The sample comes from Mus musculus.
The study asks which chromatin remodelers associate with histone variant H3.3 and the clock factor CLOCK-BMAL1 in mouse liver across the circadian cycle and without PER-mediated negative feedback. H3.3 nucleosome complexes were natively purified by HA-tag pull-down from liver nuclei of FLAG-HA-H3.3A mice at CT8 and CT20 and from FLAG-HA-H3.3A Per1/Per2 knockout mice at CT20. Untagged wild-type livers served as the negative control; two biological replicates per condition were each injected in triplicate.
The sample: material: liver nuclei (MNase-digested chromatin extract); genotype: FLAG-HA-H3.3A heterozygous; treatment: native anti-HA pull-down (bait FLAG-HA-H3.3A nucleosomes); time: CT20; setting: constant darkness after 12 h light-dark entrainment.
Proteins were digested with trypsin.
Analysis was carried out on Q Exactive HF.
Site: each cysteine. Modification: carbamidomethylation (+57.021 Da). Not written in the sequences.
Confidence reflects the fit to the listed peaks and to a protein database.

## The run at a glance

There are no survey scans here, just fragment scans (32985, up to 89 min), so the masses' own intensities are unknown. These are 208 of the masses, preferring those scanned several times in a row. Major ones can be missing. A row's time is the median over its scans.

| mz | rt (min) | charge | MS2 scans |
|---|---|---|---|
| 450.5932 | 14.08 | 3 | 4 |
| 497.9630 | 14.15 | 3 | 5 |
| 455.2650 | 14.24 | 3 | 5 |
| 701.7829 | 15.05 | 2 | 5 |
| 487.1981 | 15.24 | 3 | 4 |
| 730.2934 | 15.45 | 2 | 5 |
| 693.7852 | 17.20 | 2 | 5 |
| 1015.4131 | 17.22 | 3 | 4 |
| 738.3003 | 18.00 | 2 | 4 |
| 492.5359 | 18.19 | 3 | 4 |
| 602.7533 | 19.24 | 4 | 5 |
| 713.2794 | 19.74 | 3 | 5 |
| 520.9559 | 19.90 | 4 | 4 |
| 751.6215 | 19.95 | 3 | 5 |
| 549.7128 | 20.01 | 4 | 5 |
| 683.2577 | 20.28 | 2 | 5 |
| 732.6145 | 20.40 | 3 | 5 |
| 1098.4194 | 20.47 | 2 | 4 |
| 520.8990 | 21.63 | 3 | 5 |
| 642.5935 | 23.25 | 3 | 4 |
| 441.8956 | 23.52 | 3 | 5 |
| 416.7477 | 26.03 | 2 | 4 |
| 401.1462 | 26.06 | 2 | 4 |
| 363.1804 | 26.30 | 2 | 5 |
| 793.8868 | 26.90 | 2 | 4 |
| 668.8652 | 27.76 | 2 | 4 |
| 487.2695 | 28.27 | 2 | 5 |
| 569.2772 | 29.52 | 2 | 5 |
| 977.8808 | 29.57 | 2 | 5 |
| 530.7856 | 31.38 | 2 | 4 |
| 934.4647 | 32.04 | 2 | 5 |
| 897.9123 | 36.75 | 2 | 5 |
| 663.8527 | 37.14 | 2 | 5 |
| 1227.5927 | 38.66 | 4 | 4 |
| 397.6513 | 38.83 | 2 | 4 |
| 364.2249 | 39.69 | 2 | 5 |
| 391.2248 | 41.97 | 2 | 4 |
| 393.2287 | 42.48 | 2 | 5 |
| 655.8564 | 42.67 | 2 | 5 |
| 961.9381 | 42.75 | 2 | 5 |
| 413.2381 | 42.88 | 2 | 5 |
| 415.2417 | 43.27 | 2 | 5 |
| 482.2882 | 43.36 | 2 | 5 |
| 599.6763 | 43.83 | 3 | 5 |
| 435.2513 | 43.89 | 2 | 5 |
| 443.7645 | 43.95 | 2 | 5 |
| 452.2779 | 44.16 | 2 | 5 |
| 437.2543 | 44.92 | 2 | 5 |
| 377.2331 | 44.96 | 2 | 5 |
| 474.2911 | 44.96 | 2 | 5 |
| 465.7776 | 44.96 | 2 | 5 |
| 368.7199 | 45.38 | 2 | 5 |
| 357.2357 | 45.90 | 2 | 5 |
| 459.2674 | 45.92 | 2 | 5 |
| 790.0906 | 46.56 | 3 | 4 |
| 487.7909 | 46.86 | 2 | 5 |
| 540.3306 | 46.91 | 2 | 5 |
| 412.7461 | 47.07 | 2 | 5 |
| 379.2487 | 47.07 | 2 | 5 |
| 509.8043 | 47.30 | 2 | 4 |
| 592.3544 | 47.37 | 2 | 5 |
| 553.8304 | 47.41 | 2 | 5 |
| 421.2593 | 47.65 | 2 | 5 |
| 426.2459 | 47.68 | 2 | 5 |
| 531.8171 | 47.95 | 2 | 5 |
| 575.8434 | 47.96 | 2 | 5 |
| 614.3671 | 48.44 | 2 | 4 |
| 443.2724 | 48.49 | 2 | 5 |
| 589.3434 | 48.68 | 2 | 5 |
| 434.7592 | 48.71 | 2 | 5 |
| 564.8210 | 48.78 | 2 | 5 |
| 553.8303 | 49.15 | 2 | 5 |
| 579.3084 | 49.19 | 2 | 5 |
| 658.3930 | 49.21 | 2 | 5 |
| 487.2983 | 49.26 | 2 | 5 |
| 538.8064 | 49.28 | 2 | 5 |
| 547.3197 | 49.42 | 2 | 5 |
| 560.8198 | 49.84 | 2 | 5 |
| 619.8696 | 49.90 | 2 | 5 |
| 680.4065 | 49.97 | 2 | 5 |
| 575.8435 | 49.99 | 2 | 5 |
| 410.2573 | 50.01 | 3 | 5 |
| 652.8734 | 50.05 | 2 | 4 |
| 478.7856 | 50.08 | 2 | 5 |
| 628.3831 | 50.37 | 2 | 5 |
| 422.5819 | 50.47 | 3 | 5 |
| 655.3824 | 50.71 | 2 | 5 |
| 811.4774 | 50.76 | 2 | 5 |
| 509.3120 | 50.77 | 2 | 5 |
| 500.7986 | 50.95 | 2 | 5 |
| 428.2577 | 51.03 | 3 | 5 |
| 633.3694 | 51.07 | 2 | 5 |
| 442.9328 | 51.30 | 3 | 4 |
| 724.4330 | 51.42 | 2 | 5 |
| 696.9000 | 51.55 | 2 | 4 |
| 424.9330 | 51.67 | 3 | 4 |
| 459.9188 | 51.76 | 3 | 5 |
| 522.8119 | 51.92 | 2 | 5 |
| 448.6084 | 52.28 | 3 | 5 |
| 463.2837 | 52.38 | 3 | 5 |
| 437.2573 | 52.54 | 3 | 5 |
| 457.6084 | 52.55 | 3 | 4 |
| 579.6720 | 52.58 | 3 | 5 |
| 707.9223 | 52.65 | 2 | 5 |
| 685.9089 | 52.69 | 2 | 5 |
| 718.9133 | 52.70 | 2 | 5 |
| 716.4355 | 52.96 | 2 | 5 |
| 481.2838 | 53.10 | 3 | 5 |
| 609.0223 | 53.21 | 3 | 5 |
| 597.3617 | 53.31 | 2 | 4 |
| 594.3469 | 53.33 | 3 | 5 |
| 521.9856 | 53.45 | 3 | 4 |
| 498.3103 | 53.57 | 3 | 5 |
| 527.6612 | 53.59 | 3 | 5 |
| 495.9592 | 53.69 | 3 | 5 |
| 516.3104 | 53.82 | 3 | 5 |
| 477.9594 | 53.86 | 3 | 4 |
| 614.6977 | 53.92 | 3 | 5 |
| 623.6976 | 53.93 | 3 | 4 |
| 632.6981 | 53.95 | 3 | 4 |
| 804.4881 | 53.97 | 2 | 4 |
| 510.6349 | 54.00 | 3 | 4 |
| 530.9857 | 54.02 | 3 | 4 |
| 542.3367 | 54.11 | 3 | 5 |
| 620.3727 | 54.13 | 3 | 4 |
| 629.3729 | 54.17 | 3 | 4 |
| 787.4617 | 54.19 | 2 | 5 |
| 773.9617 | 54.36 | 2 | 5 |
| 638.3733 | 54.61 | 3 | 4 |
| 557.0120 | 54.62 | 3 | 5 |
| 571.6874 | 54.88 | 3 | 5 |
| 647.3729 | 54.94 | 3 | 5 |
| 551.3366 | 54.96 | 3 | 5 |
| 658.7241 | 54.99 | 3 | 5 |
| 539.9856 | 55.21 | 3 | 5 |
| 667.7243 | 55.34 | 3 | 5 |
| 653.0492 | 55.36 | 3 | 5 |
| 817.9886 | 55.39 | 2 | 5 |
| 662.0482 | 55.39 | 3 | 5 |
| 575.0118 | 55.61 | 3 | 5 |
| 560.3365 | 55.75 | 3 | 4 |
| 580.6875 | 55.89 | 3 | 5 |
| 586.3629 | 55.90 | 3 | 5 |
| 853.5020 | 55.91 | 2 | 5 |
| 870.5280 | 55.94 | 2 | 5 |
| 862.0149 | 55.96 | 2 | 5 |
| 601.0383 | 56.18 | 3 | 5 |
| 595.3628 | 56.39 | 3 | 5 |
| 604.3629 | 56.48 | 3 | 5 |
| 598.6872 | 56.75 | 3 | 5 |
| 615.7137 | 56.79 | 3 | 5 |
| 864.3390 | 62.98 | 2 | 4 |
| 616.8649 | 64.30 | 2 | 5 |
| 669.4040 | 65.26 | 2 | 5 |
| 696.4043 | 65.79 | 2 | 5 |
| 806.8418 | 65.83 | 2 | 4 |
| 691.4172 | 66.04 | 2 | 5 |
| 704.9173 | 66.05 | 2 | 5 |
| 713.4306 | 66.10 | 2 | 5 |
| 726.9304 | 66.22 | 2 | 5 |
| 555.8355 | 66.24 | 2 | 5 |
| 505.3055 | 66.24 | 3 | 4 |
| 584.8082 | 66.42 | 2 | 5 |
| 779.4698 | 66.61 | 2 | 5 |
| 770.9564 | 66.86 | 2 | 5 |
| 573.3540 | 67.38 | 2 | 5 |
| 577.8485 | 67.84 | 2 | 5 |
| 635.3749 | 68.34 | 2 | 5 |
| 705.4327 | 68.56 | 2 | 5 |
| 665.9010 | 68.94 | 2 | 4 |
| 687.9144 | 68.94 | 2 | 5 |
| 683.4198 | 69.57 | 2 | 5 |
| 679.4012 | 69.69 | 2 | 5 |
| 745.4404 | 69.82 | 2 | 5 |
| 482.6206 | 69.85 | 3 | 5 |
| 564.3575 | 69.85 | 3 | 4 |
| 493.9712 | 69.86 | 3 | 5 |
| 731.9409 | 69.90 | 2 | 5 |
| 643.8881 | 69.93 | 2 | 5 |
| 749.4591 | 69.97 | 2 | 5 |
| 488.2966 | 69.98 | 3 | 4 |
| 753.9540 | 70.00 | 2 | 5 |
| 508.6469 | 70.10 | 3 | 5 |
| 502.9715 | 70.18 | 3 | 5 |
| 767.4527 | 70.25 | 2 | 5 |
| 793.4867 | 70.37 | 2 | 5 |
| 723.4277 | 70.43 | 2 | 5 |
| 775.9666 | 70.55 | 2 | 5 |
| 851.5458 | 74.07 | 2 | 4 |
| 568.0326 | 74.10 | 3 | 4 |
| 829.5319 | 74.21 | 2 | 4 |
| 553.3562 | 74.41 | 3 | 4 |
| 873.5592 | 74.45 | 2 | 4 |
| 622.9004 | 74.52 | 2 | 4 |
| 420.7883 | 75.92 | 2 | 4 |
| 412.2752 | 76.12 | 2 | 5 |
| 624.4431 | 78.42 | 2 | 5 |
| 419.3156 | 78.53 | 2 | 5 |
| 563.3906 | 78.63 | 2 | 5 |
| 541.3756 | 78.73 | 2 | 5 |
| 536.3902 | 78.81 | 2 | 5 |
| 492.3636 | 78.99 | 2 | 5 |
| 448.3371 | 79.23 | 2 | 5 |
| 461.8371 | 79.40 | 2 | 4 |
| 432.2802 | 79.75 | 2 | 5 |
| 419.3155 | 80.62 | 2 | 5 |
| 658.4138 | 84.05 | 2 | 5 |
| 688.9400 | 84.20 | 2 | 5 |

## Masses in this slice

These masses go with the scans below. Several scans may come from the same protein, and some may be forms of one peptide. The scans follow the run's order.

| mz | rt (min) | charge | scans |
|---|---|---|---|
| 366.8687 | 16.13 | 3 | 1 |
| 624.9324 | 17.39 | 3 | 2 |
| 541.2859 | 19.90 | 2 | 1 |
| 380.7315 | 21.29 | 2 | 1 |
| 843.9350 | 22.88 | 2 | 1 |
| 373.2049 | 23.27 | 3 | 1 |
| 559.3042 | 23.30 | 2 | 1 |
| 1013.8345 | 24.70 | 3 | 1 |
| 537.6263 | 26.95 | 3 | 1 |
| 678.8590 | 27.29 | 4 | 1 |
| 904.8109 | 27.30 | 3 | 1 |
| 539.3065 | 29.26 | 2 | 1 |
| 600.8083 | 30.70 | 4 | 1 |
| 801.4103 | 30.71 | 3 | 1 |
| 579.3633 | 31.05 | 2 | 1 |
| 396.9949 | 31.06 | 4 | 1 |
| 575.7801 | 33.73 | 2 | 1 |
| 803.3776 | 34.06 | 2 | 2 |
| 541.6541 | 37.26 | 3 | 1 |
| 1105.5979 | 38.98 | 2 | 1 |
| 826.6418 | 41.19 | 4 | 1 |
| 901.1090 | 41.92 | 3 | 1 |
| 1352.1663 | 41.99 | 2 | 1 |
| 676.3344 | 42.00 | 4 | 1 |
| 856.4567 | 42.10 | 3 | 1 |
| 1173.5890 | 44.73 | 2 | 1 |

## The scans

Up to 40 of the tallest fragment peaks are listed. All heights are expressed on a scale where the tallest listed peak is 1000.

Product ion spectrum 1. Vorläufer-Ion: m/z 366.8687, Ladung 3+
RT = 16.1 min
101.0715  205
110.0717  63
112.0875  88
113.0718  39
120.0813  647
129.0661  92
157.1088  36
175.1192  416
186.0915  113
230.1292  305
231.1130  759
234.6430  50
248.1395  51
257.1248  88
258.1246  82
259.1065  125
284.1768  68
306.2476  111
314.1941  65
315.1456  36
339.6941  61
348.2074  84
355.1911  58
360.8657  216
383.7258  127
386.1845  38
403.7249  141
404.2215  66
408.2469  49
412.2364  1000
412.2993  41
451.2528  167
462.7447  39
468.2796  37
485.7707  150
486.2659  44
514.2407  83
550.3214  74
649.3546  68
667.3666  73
Matches:
#1 QFGAQVHRR	firm
From: N-acylneuraminate cytidylyltransferase (Cmas, Q99KK2)
Ion assignments: 101.0715 [a1+] | 110.0717 [imm(H)] | 112.0875 [imm(R-NH3)] | 120.0813 [imm(F)] | 129.0661 [internal GA] | 157.1088 [y1-H2O+] | 175.1192 [y1+] | 234.6430 [y3++] | 248.1395 [a2+] | 257.1248 [internal GAQ] | 258.1246 [b2-H2O+] | 259.1065 [b2-NH3+] | 284.1768 [y4++] | 314.1941 [y2-NH3+] | 315.1456 [b3-H2O+] | 339.6941 [y5-NH3++] | 348.2074 [y5++] | 360.8657 [precursor-H2O+++] | 383.7258 [y6++] | 386.1845 [b4-H2O+] | 403.7249 [y7-NH3++] | 412.2364 [y7++] | 451.2528 [y3-NH3+] | 462.7447 [b8++] | 468.2796 [y3+] | 485.7707 [y8++] | 514.2407 [b5-H2O+] | 550.3214 [y4-NH3+]

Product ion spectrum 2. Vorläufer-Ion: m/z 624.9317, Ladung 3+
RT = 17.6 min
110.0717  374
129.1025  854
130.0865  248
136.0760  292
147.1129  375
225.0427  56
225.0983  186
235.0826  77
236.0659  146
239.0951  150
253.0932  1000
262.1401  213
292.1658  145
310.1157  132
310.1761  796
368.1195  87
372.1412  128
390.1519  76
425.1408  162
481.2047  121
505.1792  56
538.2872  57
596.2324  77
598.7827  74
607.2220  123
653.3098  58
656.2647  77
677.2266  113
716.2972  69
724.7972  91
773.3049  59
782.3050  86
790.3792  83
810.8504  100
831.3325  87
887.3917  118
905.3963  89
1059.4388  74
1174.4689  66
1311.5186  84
Matches:
#1 LCSGFSGVCVDEDGNEK	tentative
#2 PFECNECSKTFYYK	speculative
More than one peptide fits the precursor and some of the fragments.
From: von Willebrand factor (Vwf, Q8CIZ8), if the peptide is right
Ion assignments (best match): 129.1025 [y1-H2O+] | 130.0865 [y1-NH3+] | 147.1129 [y1+] | 887.3917 [y8-H2O+] | 905.3963 [y8+] | 1311.5186 [b12+]

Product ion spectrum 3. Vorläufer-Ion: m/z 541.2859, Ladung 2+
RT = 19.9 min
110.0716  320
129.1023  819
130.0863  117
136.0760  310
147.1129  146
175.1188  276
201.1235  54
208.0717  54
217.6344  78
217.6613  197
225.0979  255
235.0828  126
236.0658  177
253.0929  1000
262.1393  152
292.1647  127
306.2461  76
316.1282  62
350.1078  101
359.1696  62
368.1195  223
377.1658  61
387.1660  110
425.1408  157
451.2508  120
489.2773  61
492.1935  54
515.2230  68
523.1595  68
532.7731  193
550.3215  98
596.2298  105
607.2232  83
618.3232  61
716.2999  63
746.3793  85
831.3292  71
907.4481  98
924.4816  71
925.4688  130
Matches:
#1 (pyro)-QFGAQVHRR	firm
From: N-acylneuraminate cytidylyltransferase (Cmas, Q99KK2)
Ion assignments: 110.0716 [imm(H)] | 175.1188 [y1+] | 316.1282 [b3+] | 359.1696 [a4+] | 387.1660 [b4+] | 451.2508 [y3-NH3+] | 515.2230 [b5+] | 532.7731 [precursor-NH3++] | 550.3215 [y4-NH3+] | 907.4481 [b8+]

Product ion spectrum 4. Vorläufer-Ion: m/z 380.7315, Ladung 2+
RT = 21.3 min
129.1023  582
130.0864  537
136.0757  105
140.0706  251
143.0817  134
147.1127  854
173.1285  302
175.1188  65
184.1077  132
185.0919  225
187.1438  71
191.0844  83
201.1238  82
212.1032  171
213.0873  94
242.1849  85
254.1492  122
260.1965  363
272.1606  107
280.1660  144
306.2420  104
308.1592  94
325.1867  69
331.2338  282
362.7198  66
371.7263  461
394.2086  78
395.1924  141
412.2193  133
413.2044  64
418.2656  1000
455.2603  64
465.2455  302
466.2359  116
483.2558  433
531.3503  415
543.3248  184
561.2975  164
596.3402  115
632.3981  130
Matches:
#1 QTLSALK	firm
From: N-acylneuraminate cytidylyltransferase (Cmas, Q99KK2)
Ion assignments: 129.1023 [y1-H2O+] | 130.0864 [y1-NH3+] | 147.1127 [y1+] | 201.1238 [y4-NH3++] | 212.1032 [b2-H2O+] | 213.0873 [b2-NH3+] | 242.1849 [y2-H2O+] | 254.1492 [internal LSA-H2O] | 260.1965 [y2+] | 272.1606 [internal LSA] | 325.1867 [b3-H2O+] | 331.2338 [y3+] | 371.7263 [precursor-H2O++] | 412.2193 [b4-H2O+] | 413.2044 [b4-NH3+] | 418.2656 [y4+] | 483.2558 [b5-H2O+] | 531.3503 [y5+] | 596.3402 [b6-H2O+] | 632.3981 [y6+]

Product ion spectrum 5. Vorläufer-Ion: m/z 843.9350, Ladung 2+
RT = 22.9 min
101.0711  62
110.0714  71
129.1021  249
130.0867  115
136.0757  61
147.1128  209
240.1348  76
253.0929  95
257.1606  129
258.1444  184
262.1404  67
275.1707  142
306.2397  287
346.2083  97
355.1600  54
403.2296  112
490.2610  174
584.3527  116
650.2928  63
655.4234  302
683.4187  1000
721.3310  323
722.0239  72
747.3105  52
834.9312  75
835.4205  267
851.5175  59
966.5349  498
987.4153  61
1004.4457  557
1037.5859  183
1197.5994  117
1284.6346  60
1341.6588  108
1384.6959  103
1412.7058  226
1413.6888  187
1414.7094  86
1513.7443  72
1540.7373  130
Matches:
#1 RVGLSAVPADACSGAQK	firm
From: N-acylneuraminate cytidylyltransferase (Cmas, Q99KK2)
Ion assignments: 101.0711 [imm(Q)] | 129.1021 [y1-H2O+] | 130.0867 [y1-NH3+] | 147.1128 [y1+] | 257.1606 [y2-H2O+] | 258.1444 [y2-NH3+] | 275.1707 [y2+] | 346.2083 [y3+] | 355.1600 [internal PADA] | 403.2296 [y4+] | 490.2610 [y5+] | 584.3527 [b6+] | 650.2928 [y6+] | 655.4234 [a7+] | 683.4187 [b7+] | 721.3310 [y7+] | 834.9312 [precursor-H2O++] | 835.4205 [precursor-NH3++] | 851.5175 [b9+] | 966.5349 [b10+] | 987.4153 [y10-NH3+] | 1004.4457 [y10+] | 1197.5994 [b12+] | 1284.6346 [b13+] | 1341.6588 [b14+] | 1384.6959 [a15+] | 1412.7058 [b15+] | 1413.6888 [y15-H2O+]

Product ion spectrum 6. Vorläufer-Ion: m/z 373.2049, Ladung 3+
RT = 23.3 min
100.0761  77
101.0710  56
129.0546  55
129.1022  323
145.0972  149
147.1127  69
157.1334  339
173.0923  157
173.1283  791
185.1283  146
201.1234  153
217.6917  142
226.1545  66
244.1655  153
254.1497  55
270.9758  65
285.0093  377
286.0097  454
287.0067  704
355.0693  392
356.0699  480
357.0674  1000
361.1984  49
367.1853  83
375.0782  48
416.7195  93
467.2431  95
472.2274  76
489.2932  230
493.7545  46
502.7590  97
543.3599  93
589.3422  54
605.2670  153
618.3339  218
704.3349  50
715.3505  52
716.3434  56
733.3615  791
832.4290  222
Matches:
#1 LATVDEWRK	firm
From: N-acylneuraminate cytidylyltransferase (Cmas, Q99KK2)
Ion assignments: 129.1022 [y1-H2O+] | 147.1127 [y1+] | 157.1334 [a2+] | 185.1283 [b2+] | 367.1853 [y5++] | 416.7195 [y6++] | 467.2431 [y7++] | 472.2274 [internal EWR] | 489.2932 [y3+] | 493.7545 [y8-H2O++] | 502.7590 [y8++] | 618.3339 [y4+] | 715.3505 [y5-H2O+] | 733.3615 [y5+] | 832.4290 [y6+]

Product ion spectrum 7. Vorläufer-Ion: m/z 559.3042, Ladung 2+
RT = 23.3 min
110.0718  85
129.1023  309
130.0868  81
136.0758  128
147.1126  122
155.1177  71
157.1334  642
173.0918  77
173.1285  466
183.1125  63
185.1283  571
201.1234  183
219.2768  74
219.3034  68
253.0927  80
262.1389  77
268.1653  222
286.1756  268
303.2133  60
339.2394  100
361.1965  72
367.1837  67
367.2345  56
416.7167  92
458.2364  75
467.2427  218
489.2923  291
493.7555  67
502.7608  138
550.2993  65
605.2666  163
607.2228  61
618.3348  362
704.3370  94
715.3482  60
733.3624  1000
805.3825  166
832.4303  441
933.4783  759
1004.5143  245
Same neutral mass as scan 6, at another charge and at about the same time. The peaks in common include scan 6's y3+, y4+, y5+, y5++, y6+, y6++, y7++ and y8++.
Matches:
#1 LATVDEWRK	firm
From: N-acylneuraminate cytidylyltransferase (Cmas, Q99KK2)
Ion assignments: 129.1023 [y1-H2O+] | 130.0868 [y1-NH3+] | 147.1126 [y1+] | 157.1334 [a2+] | 173.0918 [internal AT] | 173.1285 [internal TV-CO] | 183.1125 [internal TV-H2O] | 185.1283 [b2+] | 201.1234 [internal TV] | 268.1653 [b3-H2O+] | 286.1756 [b3+] | 303.2133 [y2+] | 367.1837 [y5++] | 367.2345 [b4-H2O+] | 416.7167 [y6++] | 458.2364 [y7-H2O++] | 467.2427 [y7++] | 489.2923 [y3+] | 493.7555 [y8-H2O++] | 502.7608 [y8++] | 550.2993 [precursor-H2O++] | 618.3348 [y4+] | 715.3482 [y5-H2O+] | 733.3624 [y5+] | 832.4303 [y6+] | 933.4783 [y7+] | 1004.5143 [y8+]

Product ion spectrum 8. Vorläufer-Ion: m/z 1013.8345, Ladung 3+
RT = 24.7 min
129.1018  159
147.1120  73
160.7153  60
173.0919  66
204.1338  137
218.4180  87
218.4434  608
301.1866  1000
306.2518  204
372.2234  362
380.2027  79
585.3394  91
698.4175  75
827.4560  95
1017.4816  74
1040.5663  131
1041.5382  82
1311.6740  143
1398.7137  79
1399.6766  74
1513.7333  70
Matches:
#1 KNHKEEM(ox)SQLTGQNSGDVNVEINVAPGK	good
From: Keratin, type I cytoskeletal 9 (KRT9, P35527, Homo sapiens) (or a close relative), a common contaminant
Ion assignments: 129.1018 [y1-H2O+] | 147.1120 [y1+] | 204.1338 [y2+] | 301.1866 [y3+] | 372.2234 [y4+] | 380.2027 [b3+] | 585.3394 [y6+] | 698.4175 [y7+] | 827.4560 [y8+] | 1040.5663 [y10+] | 1311.6740 [y13+] | 1398.7137 [y14+] | 1399.6766 [b12+]

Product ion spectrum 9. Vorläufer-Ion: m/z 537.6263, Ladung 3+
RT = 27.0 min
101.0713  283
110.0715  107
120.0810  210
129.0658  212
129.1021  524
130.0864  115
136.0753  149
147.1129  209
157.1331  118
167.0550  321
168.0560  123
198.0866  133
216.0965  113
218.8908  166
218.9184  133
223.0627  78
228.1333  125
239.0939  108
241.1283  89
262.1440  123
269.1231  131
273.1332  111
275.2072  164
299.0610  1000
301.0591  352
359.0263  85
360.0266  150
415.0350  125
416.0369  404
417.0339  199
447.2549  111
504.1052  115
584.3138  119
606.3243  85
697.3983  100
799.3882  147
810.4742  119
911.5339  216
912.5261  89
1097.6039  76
Matches:
#1 GASAINWTLIHGDKK	firm
From: Cytosolic 10-formyltetrahydrofolate dehydrogenase (Aldh1l1, Q8R0Y6)
Ion assignments: 101.0713 [a2+] | 110.0715 [imm(H)] | 129.0658 [b2+] | 129.1021 [y1-H2O+] | 130.0864 [y1-NH3+] | 147.1129 [y1+] | 198.0866 [b3-H2O+] | 216.0965 [b3+] | 269.1231 [b4-H2O+] | 275.2072 [y2+] | 447.2549 [y4+] | 584.3138 [y5+] | 606.3243 [y10++] | 697.3983 [y6+] | 810.4742 [y7+] | 911.5339 [y8+] | 1097.6039 [y9+]

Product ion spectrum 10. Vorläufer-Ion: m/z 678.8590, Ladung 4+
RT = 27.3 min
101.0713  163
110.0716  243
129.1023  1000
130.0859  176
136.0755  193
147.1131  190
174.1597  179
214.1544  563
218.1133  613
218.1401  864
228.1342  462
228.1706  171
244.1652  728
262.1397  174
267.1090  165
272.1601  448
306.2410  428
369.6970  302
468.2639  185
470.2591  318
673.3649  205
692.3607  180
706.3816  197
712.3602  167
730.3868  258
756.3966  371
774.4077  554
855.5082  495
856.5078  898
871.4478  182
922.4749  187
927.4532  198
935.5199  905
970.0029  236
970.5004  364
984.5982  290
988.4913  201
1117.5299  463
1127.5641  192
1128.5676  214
Matches:
#1 RKADTTTPTTIDPIHEPPSLAPEPK	good
From: Bromodomain-containing protein 4 (Brd4, Q9ESU6)
Ion assignments: 110.0716 [imm(H)] | 129.1023 [y1-H2O+] | 130.0859 [y1-NH3+] | 147.1131 [y1+] | 244.1652 [y2+] | 272.1601 [internal SLA] | 468.2639 [y9++] | 470.2591 [y4+] | 673.3649 [b6+] | 706.3816 [y13++] | 756.3966 [b14++] | 774.4077 [b7+] | 871.4478 [b8+] | 935.5199 [y9+] | 970.0029 [y18++] | 970.5004 [y18++ iso1]

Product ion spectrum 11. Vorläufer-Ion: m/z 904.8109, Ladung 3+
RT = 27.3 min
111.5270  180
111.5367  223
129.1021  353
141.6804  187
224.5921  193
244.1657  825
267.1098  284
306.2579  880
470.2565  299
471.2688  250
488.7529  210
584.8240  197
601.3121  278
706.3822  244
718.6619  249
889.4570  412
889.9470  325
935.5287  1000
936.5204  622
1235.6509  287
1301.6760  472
The same neutral mass as scan 10, at another charge and at about the same time. Shared peaks include scan 10's y2+, y4+, y9+ and y13++.
Matches:
#1 RKADTTTPTTIDPIHEPPSLAPEPK	good
From: Bromodomain-containing protein 4 (Brd4, Q9ESU6)
Ion assignments: 129.1021 [y1-H2O+] | 244.1657 [y2+] | 267.1098 [internal HE] | 470.2565 [y4+] | 471.2688 [b4+] | 584.8240 [b11-H2O++] | 601.3121 [y11++] | 706.3822 [y13++] | 889.4570 [b16++] | 935.5287 [y9+] | 1301.6760 [b12+]

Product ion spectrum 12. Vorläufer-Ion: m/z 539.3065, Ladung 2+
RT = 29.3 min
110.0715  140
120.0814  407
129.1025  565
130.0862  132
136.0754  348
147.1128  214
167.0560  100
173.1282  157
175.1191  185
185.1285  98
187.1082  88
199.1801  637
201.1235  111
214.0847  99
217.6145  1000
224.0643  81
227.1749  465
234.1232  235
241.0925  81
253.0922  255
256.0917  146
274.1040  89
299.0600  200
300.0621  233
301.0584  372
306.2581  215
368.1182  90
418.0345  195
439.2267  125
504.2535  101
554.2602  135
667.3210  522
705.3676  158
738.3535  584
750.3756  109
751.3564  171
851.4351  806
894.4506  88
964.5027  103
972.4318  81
Matches:
#1 LLLAYNSGAR	firm
From: Integrator complex subunit 4 (Ints4, Q8CIM8)
Ion assignments: 136.0754 [imm(Y)] | 175.1191 [y1+] | 199.1801 [a2+] | 227.1749 [b2+] | 504.2535 [y5+] | 667.3210 [y6+] | 738.3535 [y7+] | 851.4351 [y8+]

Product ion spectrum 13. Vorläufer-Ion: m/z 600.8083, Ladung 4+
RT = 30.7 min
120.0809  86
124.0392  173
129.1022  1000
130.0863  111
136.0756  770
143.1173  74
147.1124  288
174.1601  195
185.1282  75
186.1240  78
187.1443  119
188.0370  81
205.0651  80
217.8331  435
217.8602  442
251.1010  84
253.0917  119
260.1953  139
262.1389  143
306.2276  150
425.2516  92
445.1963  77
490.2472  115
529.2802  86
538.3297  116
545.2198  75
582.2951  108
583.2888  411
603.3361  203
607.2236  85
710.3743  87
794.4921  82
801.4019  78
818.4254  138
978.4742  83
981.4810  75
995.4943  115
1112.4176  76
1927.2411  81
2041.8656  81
Matches:
#1 KGPAAIQKN(deam)YSPYYNTIDDLK	fair
#2 KGPAAIQ(deam)KNYSPYYNTIDDLK	speculative
From: Keratin, type I cytoskeletal 9 (KRT9, P35527, Homo sapiens) (or a close relative), a common contaminant
Ion assignments (best match): 129.1022 [y1-H2O+] | 130.0863 [y1-NH3+] | 136.0756 [imm(Y)] | 147.1124 [y1+] | 186.1240 [b2+] | 260.1953 [y2+] | 425.2516 [b5+] | 445.1963 [internal TIDD] | 490.2472 [y4+] | 538.3297 [b6+] | 603.3361 [y5+] | 710.3743 [b13++] | 794.4921 [b8+] | 801.4019 [y7-NH3+] | 818.4254 [y7+] | 981.4810 [y8+]

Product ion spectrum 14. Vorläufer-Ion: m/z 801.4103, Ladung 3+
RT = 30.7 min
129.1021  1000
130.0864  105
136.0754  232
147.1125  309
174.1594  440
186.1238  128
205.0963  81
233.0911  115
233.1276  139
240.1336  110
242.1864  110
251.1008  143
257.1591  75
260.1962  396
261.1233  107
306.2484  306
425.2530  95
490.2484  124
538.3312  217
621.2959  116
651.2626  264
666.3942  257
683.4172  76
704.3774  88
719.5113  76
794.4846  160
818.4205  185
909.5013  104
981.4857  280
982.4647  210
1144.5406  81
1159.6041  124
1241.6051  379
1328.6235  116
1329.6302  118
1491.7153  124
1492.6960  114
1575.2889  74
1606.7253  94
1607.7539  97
Matches:
#1 KGPAAIQKN(deam)YSPYYNTIDDLK isolated at M+2	good
From: Keratin, type I cytoskeletal 9 (KRT9, P35527, Homo sapiens) (or a close relative), a common contaminant
Ion assignments: 129.1021 [y1-H2O+] | 130.0864 [y1-NH3+] | 136.0754 [imm(Y)] | 147.1125 [y1+] | 186.1238 [b2+] | 233.0911 [internal YS-H2O] | 233.1276 [internal PY-CO] | 240.1336 [internal PAA] | 242.1864 [y2-H2O+] | 251.1008 [internal YS] | 257.1591 [internal QK] | 260.1962 [y2+] | 261.1233 [internal PY] | 425.2530 [b5+] | 490.2484 [y4+] | 538.3312 [b6+] | 621.2959 [y10++] | 666.3942 [b7+] | 704.3774 [y6+] | 794.4846 [b8+] | 818.4205 [y7+] | 909.5013 [b9+] | 981.4857 [y8+] | 1144.5406 [y9+] | 1159.6041 [b11+] | 1241.6051 [y10+] | 1328.6235 [y11+] | 1329.6302 [y11+ iso1] | 1491.7153 [y12+] | 1606.7253 [y13+]

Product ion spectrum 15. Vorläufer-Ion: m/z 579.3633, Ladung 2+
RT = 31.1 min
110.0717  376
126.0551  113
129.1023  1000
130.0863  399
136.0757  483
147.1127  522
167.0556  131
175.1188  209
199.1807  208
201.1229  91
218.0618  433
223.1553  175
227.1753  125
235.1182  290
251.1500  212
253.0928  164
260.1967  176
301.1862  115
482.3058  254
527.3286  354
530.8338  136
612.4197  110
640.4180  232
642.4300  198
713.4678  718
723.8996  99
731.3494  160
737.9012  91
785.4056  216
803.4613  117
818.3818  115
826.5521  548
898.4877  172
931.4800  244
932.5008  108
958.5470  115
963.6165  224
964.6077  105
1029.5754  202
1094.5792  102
Matches:
#1 PPHLAALVLAR	firm
From: N-acylneuraminate cytidylyltransferase (Cmas, Q99KK2)
Ion assignments: 110.0717 [imm(H)] | 175.1188 [y1+] | 482.3058 [y9++] | 530.8338 [y10++] | 642.4300 [y6+] | 713.4678 [y7+] | 826.5521 [y8+] | 963.6165 [y9+]

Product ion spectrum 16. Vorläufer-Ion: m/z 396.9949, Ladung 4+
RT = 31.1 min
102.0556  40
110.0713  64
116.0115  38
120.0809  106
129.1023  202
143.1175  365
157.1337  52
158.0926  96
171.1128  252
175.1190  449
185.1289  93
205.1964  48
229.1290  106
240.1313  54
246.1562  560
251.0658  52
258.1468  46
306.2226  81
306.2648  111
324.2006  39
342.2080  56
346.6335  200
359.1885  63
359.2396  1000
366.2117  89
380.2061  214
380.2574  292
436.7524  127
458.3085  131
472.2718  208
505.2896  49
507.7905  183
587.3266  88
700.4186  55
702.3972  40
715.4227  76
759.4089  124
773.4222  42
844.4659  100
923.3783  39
Matches:
#1 GLEKPPHLAALVLAR	firm
From: N-acylneuraminate cytidylyltransferase (Cmas, Q99KK2)
Ion assignments: 102.0556 [imm(E)] | 110.0713 [imm(H)] | 143.1175 [a2+] | 157.1337 [internal LA-CO] | 158.0926 [y1-NH3+] | 171.1128 [b2+] | 175.1190 [y1+] | 185.1289 [internal LA] | 229.1290 [y2-NH3+] | 246.1562 [y2+] | 258.1468 [internal EK] | 359.2396 [y3+] | 436.7524 [b8++] | 458.3085 [y4+] | 472.2718 [b9++] | 507.7905 [b10++] | 587.3266 [internal PPHLAA] | 759.4089 [b7+]

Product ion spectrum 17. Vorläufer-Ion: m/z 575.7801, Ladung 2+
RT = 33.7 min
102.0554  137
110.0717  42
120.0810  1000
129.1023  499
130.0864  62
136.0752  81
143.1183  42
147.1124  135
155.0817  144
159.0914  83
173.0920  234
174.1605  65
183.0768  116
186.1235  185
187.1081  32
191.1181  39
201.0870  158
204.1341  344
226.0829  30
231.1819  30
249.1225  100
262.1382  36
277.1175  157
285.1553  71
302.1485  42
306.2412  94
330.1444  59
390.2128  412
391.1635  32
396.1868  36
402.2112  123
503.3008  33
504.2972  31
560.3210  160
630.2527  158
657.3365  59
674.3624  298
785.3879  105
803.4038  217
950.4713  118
Matches:
#1 EAFENGLWGK	firm
From: Cytosolic 10-formyltetrahydrofolate dehydrogenase (Aldh1l1, Q8R0Y6)
Ion assignments: 102.0554 [a1+] | 120.0810 [imm(F)] | 129.1023 [y1-H2O+] | 130.0864 [y1-NH3+] | 147.1124 [y1+] | 159.0914 [imm(W)] | 173.0920 [a2+] | 183.0768 [b2-H2O+] | 186.1235 [y2-H2O+] | 187.1081 [y2-NH3+] | 201.0870 [b2+] | 204.1341 [y2+] | 249.1225 [internal FE-CO] | 277.1175 [internal FE] | 285.1553 [internal NGL] | 330.1444 [b3-H2O+] | 390.2128 [y3+] | 391.1635 [internal FEN] | 503.3008 [y4+] | 560.3210 [y5+] | 630.2527 [b6-H2O+] | 657.3365 [y6-NH3+] | 674.3624 [y6+] | 785.3879 [y7-H2O+] | 803.4038 [y7+] | 950.4713 [y8+]

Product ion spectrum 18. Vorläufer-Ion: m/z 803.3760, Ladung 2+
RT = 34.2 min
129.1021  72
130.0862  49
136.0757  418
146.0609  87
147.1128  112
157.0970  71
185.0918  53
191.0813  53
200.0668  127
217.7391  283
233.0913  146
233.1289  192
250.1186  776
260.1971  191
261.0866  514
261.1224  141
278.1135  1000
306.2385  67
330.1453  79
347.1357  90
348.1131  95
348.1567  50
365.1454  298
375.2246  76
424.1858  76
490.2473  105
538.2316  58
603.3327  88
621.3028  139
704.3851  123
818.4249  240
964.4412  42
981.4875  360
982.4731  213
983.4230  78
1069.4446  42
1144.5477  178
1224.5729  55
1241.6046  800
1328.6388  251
Matches:
#1 NYSPYYNTIDDLK	firm
From: Keratin, type I cytoskeletal 9 (KRT9, P35527, Homo sapiens) (or a close relative), a common contaminant
Ion assignments: 129.1021 [y1-H2O+] | 130.0862 [y1-NH3+] | 136.0757 [imm(Y)] | 147.1128 [y1+] | 157.0970 [internal SP-CO] | 185.0918 [internal SP] | 233.1289 [internal PY-CO] | 250.1186 [a2+] | 260.1971 [y2+] | 261.0866 [b2-NH3+] | 261.1224 [internal PY] | 278.1135 [b2+] | 330.1453 [internal YSP-H2O] | 347.1357 [b3-H2O+] | 348.1567 [internal YSP] | 365.1454 [b3+] | 375.2246 [y3+] | 424.1858 [internal PYY] | 490.2473 [y4+] | 538.2316 [internal PYYN] | 603.3327 [y5+] | 621.3028 [y10++] | 704.3851 [y6+] | 818.4249 [y7+] | 981.4875 [y8+] | 1144.5477 [y9+] | 1224.5729 [y10-NH3+] | 1241.6046 [y10+] | 1328.6388 [y11+]

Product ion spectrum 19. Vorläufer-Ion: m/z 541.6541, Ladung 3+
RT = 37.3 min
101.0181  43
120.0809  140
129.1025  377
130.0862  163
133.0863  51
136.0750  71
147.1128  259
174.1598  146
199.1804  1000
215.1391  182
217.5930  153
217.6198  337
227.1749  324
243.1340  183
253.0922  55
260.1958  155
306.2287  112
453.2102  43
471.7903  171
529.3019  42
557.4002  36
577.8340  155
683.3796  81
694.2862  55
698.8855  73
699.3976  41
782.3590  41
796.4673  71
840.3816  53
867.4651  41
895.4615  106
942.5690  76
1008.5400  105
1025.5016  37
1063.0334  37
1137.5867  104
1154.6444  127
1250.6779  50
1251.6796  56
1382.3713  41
Matches:
#1 LILEPN(deam)NRDIALLK	firm
From: Plasminogen (Plg, P20918)
Ion assignments: 129.1025 [y1-H2O+] | 130.0862 [y1-NH3+] | 147.1128 [y1+] | 199.1804 [a2+] | 215.1391 [internal LE-CO] | 227.1749 [b2+] | 243.1340 [internal LE] | 260.1958 [y2+] | 471.7903 [y8++] | 529.3019 [y9++] | 557.4002 [y5+] | 577.8340 [y10++] | 698.8855 [y12++] | 942.5690 [y8+] | 1154.6444 [y10+] | 1250.6779 [b11+] | 1251.6796 [b11+ iso1]

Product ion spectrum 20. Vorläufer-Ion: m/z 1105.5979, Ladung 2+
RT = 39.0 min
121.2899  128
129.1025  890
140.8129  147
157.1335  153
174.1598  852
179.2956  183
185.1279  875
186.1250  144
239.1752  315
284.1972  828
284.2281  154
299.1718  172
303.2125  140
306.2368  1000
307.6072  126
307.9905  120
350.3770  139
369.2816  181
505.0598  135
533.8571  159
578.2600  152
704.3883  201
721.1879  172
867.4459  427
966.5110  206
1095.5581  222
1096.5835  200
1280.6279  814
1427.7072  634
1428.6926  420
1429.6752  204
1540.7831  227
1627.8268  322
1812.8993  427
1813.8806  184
Matches:
#1 IAVIGQSLFGQEVYCQLRK isolated at M+1	firm
From: Cytosolic 10-formyltetrahydrofolate dehydrogenase (Aldh1l1, Q8R0Y6)
Ion assignments: 129.1025 [y1-H2O+] | 157.1335 [a2+] | 185.1279 [b2+] | 284.1972 [b3+] | 299.1718 [internal IGQ] | 303.2125 [y2+] | 704.3883 [y5+] | 867.4459 [y6+] | 966.5110 [y7+] | 1095.5581 [y8+] | 1096.5835 [precursor-NH3++] | 1280.6279 [y10+] | 1427.7072 [y11+] | 1540.7831 [y12+] | 1627.8268 [y13+] | 1812.8993 [y15+]

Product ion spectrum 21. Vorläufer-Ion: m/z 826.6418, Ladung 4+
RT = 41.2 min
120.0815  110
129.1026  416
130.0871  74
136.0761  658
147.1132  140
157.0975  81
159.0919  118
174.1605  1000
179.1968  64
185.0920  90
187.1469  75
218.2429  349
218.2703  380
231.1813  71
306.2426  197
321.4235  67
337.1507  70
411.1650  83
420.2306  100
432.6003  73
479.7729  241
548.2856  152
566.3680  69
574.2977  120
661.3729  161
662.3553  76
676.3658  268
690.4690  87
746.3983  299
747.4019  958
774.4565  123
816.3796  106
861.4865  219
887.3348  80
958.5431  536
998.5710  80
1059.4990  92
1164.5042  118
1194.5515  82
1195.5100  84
Matches:
#1 CAAAGTECLISGWGNTKSSGSSYPSLLQCLK	tentative
From: Trypsin (P00761, Sus scrofa), a common contaminant, if the peptide is right
Ion assignments: 129.1026 [y1-H2O+] | 130.0871 [y1-NH3+] | 136.0761 [imm(Y)] | 147.1132 [y1+] | 159.0919 [imm(W)] | 420.2306 [y3+] | 479.7729 [y8++] | 548.2856 [y4+] | 661.3729 [y5+] | 774.4565 [y6+] | 861.4865 [y7+] | 958.5431 [y8+] | 1164.5042 [b23-H2O++]

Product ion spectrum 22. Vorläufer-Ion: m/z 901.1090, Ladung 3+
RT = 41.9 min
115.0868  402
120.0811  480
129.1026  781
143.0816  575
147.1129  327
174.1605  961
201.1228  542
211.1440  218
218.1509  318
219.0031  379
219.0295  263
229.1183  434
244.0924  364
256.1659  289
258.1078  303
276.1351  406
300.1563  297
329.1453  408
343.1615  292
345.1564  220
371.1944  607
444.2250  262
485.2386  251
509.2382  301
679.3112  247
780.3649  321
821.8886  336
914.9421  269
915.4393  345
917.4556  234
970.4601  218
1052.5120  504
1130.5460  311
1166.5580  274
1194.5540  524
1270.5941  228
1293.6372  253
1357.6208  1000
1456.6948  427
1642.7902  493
Matches:
#1 AALDAGVFQSVWVSTDHDEIENVAK	firm
From: N-acylneuraminate cytidylyltransferase (Cmas, Q99KK2)
Ion assignments: 115.0868 [a2+] | 120.0811 [imm(F)] | 129.1026 [y1-H2O+] | 143.0816 [b2+] | 147.1129 [y1+] | 201.1228 [y2-NH3+] | 218.1509 [y2+] | 229.1183 [internal LD] | 244.0924 [internal EN] | 256.1659 [b3+] | 276.1351 [internal FQ] | 300.1563 [internal ALD] | 343.1615 [internal ENV] | 371.1944 [b4+] | 679.3112 [y12++] | 821.8886 [y14++] | 914.9421 [y16++] | 915.4393 [y16++ iso1] | 917.4556 [y8+] | 970.4601 [y17-NH3++] | 1052.5120 [y18++] | 1130.5460 [y20++] | 1270.5941 [y11+] | 1357.6208 [y12+] | 1456.6948 [y13+] | 1642.7902 [y14+]

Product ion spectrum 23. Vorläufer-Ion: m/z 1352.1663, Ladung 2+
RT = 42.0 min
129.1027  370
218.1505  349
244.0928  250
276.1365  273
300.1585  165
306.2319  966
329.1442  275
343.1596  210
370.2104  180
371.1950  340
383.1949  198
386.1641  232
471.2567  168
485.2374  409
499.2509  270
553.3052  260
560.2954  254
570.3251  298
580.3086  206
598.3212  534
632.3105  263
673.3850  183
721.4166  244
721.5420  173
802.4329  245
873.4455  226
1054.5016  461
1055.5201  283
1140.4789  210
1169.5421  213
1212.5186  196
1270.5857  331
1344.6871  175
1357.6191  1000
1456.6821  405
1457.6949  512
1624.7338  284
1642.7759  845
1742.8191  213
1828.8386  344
Matches:
#1 AALDAGVFQSVWVSTDHDEIENVAK isolated at M+2	firm
From: N-acylneuraminate cytidylyltransferase (Cmas, Q99KK2)
Ion assignments: 129.1027 [y1-H2O+] | 218.1505 [y2+] | 244.0928 [internal EN] | 343.1596 [internal ENV] | 371.1950 [b4+] | 471.2567 [a6+] | 499.2509 [b6+] | 560.2954 [y5+] | 570.3251 [a7+] | 580.3086 [b7-H2O+] | 598.3212 [b7+] | 673.3850 [y6+] | 802.4329 [y7+] | 873.4455 [b9+] | 1054.5016 [y9+] | 1169.5421 [y10+] | 1270.5857 [y11+] | 1344.6871 [b13+] | 1357.6191 [y12+] | 1456.6821 [y13+] | 1457.6949 [y13+ iso1] | 1624.7338 [y14-H2O+] | 1642.7759 [y14+] | 1828.8386 [y16+]

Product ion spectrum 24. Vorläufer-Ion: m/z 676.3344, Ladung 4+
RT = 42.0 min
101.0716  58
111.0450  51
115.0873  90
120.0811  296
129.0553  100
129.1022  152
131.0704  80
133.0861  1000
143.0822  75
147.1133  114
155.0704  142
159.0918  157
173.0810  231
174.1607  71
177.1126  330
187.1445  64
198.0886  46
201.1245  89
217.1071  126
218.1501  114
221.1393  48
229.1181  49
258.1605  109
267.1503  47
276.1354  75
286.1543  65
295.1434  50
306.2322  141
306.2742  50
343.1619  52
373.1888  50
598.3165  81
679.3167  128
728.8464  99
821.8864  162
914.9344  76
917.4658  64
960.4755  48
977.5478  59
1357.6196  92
Matches:
#1 AALDAGVFQSVWVSTDHDEIENVAK isolated at M+1	good
From: N-acylneuraminate cytidylyltransferase (Cmas, Q99KK2)
Ion assignments: 101.0716 [imm(Q)] | 115.0873 [a2+] | 120.0811 [imm(F)] | 129.1022 [y1-H2O+] | 143.0822 [b2+] | 147.1133 [y1+] | 159.0918 [imm(W)] | 201.1245 [y2-NH3+] | 218.1501 [y2+] | 343.1619 [internal ENV] | 373.1888 [internal SVW] | 598.3165 [b7+] | 679.3167 [y12++] | 728.8464 [y13++] | 821.8864 [y14++] | 914.9344 [y16++] | 917.4658 [y8+] | 960.4755 [b10+] | 1357.6196 [y12+]

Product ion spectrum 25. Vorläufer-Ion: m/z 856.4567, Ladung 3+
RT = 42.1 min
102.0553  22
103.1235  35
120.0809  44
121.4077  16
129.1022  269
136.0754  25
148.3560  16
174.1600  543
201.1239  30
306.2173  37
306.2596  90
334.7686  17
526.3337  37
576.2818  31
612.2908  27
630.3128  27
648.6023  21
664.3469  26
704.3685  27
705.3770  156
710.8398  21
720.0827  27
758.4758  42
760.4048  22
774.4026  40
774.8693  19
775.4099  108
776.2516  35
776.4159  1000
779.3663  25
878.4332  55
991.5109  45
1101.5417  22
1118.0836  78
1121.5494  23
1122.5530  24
Matches:
#1 LGEHNIN(deam)VLEGNEQFVNSAKIIK	fair
#2 LGEHN(deam)INVLEGNEQFVNSAKIIK	speculative
The doubt is over which residue is modified.
From: Trypsin-4 (Try4, Q9R0T7) (or a close relative)
Ion assignments (best match): 102.0553 [imm(E)] | 120.0809 [imm(F)] | 129.1022 [y1-H2O+] | 664.3469 [b6+] | 710.8398 [b13++] | 774.8693 [b14++] | 779.3663 [b7+] | 878.4332 [b8+] | 991.5109 [b9+]

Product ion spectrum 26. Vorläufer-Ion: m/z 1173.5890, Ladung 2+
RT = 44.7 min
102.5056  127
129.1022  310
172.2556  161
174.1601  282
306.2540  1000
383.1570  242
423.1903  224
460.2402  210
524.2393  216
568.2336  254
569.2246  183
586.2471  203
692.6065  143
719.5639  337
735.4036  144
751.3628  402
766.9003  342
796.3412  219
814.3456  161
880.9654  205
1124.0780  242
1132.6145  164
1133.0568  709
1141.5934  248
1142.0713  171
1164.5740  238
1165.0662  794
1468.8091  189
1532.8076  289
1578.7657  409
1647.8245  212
Matches:
#1 QGVDADIN(deam)GLRQVLDNLTM(ox)EK	good
From: Keratin, type I cytoskeletal 9 (KRT9, P35527, Homo sapiens) (or a close relative), a common contaminant
Ion assignments: 129.1022 [y1-H2O+] | 383.1570 [b4-NH3+] | 423.1903 [y3+] | 460.2402 [y4-CH4SO+] | 524.2393 [y4+] | 568.2336 [b6-H2O+] | 569.2246 [b6-NH3+] | 586.2471 [b6+] | 751.3628 [y6+] | 766.9003 [y13++] | 796.3412 [b8-H2O+] | 814.3456 [b8+] | 880.9654 [y15++] | 1164.5740 [precursor-H2O++] | 1165.0662 [precursor-NH3++] | 1468.8091 [y13-CH4SO+] | 1532.8076 [y13+] | 1578.7657 [b15-NH3+] | 1647.8245 [y14+]

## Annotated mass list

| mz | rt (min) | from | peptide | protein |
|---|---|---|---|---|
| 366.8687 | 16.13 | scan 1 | QFGAQVHRR | Cmas |
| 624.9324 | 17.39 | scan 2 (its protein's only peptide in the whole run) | LCSGFSGVCVDEDGNEK (uncertain) | Vwf, if the peptide is right (rests on one peptide) |
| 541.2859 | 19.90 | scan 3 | (pyro)-QFGAQVHRR | Cmas |
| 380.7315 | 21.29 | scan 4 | QTLSALK | Cmas |
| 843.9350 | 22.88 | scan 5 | RVGLSAVPADACSGAQK | Cmas |
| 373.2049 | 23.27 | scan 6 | LATVDEWRK | Cmas |
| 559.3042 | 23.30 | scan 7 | LATVDEWRK | Cmas |
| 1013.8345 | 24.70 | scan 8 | KNHKEEM(ox)SQLTGQNSGDVNVEINVAPGK | KRT9 of Homo sapiens (or a close relative), a contaminant |
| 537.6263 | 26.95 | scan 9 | GASAINWTLIHGDKK | Aldh1l1 |
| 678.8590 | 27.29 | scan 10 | RKADTTTPTTIDPIHEPPSLAPEPK | Brd4 |
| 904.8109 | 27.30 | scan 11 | RKADTTTPTTIDPIHEPPSLAPEPK | Brd4 |
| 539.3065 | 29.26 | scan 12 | LLLAYNSGAR | Ints4 |
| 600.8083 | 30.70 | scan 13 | KGPAAIQKN(deam)YSPYYNTIDDLK (uncertain) | KRT9 of Homo sapiens (or a close relative), a contaminant |
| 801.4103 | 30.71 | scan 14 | KGPAAIQKN(deam)YSPYYNTIDDLK isolated at M+2 | KRT9 of Homo sapiens (or a close relative), a contaminant |
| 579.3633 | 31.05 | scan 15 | PPHLAALVLAR | Cmas |
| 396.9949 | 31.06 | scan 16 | GLEKPPHLAALVLAR | Cmas |
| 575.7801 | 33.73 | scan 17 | EAFENGLWGK | Aldh1l1 |
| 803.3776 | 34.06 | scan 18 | NYSPYYNTIDDLK | KRT9 of Homo sapiens (or a close relative), a contaminant |
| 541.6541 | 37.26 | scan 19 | LILEPN(deam)NRDIALLK | Plg |
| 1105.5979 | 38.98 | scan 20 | IAVIGQSLFGQEVYCQLRK isolated at M+1 | Aldh1l1 |
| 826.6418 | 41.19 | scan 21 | CAAAGTECLISGWGNTKSSGSSYPSLLQCLK (uncertain) | Trypsin (P00761) of Sus scrofa, a contaminant, if the peptide is right |
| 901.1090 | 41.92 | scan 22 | AALDAGVFQSVWVSTDHDEIENVAK | Cmas |
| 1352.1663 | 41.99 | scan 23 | AALDAGVFQSVWVSTDHDEIENVAK isolated at M+2 | Cmas |
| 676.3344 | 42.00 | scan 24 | AALDAGVFQSVWVSTDHDEIENVAK isolated at M+1 | Cmas |
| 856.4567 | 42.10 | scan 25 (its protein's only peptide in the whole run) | LGEHNIN(deam)VLEGNEQFVNSAKIIK (site uncertain) | Try4 (or a close relative) (rests on one peptide) |
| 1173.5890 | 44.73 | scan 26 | QGVDADIN(deam)GLRQVLDNLTM(ox)EK | KRT9 of Homo sapiens (or a close relative), a contaminant |

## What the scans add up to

- Scans 1, 3, 4, 5, 6, 7, 15, 16, 22, 23 and 24: 7 peptides of N-acylneuraminate cytidylyltransferase (Cmas, Q99KK2). These scans cover residues 36-50, 76-109, 330-336, 349-357 and 381-397 of its 432 residues.
- Scans 8, 13, 14, 18 and 26: 4 peptides of Keratin, type I cytoskeletal 9 (KRT9, P35527, Homo sapiens), a common contaminant. These scans cover residues 192-212, 251-271 and 290-317 of its 623 residues.
- Scans 9, 17 and 20: 3 peptides of Cytosolic 10-formyltetrahydrofolate dehydrogenase (Aldh1l1, Q8R0Y6). These scans cover residues 3-21, 115-129 and 470-479 of its 902 residues.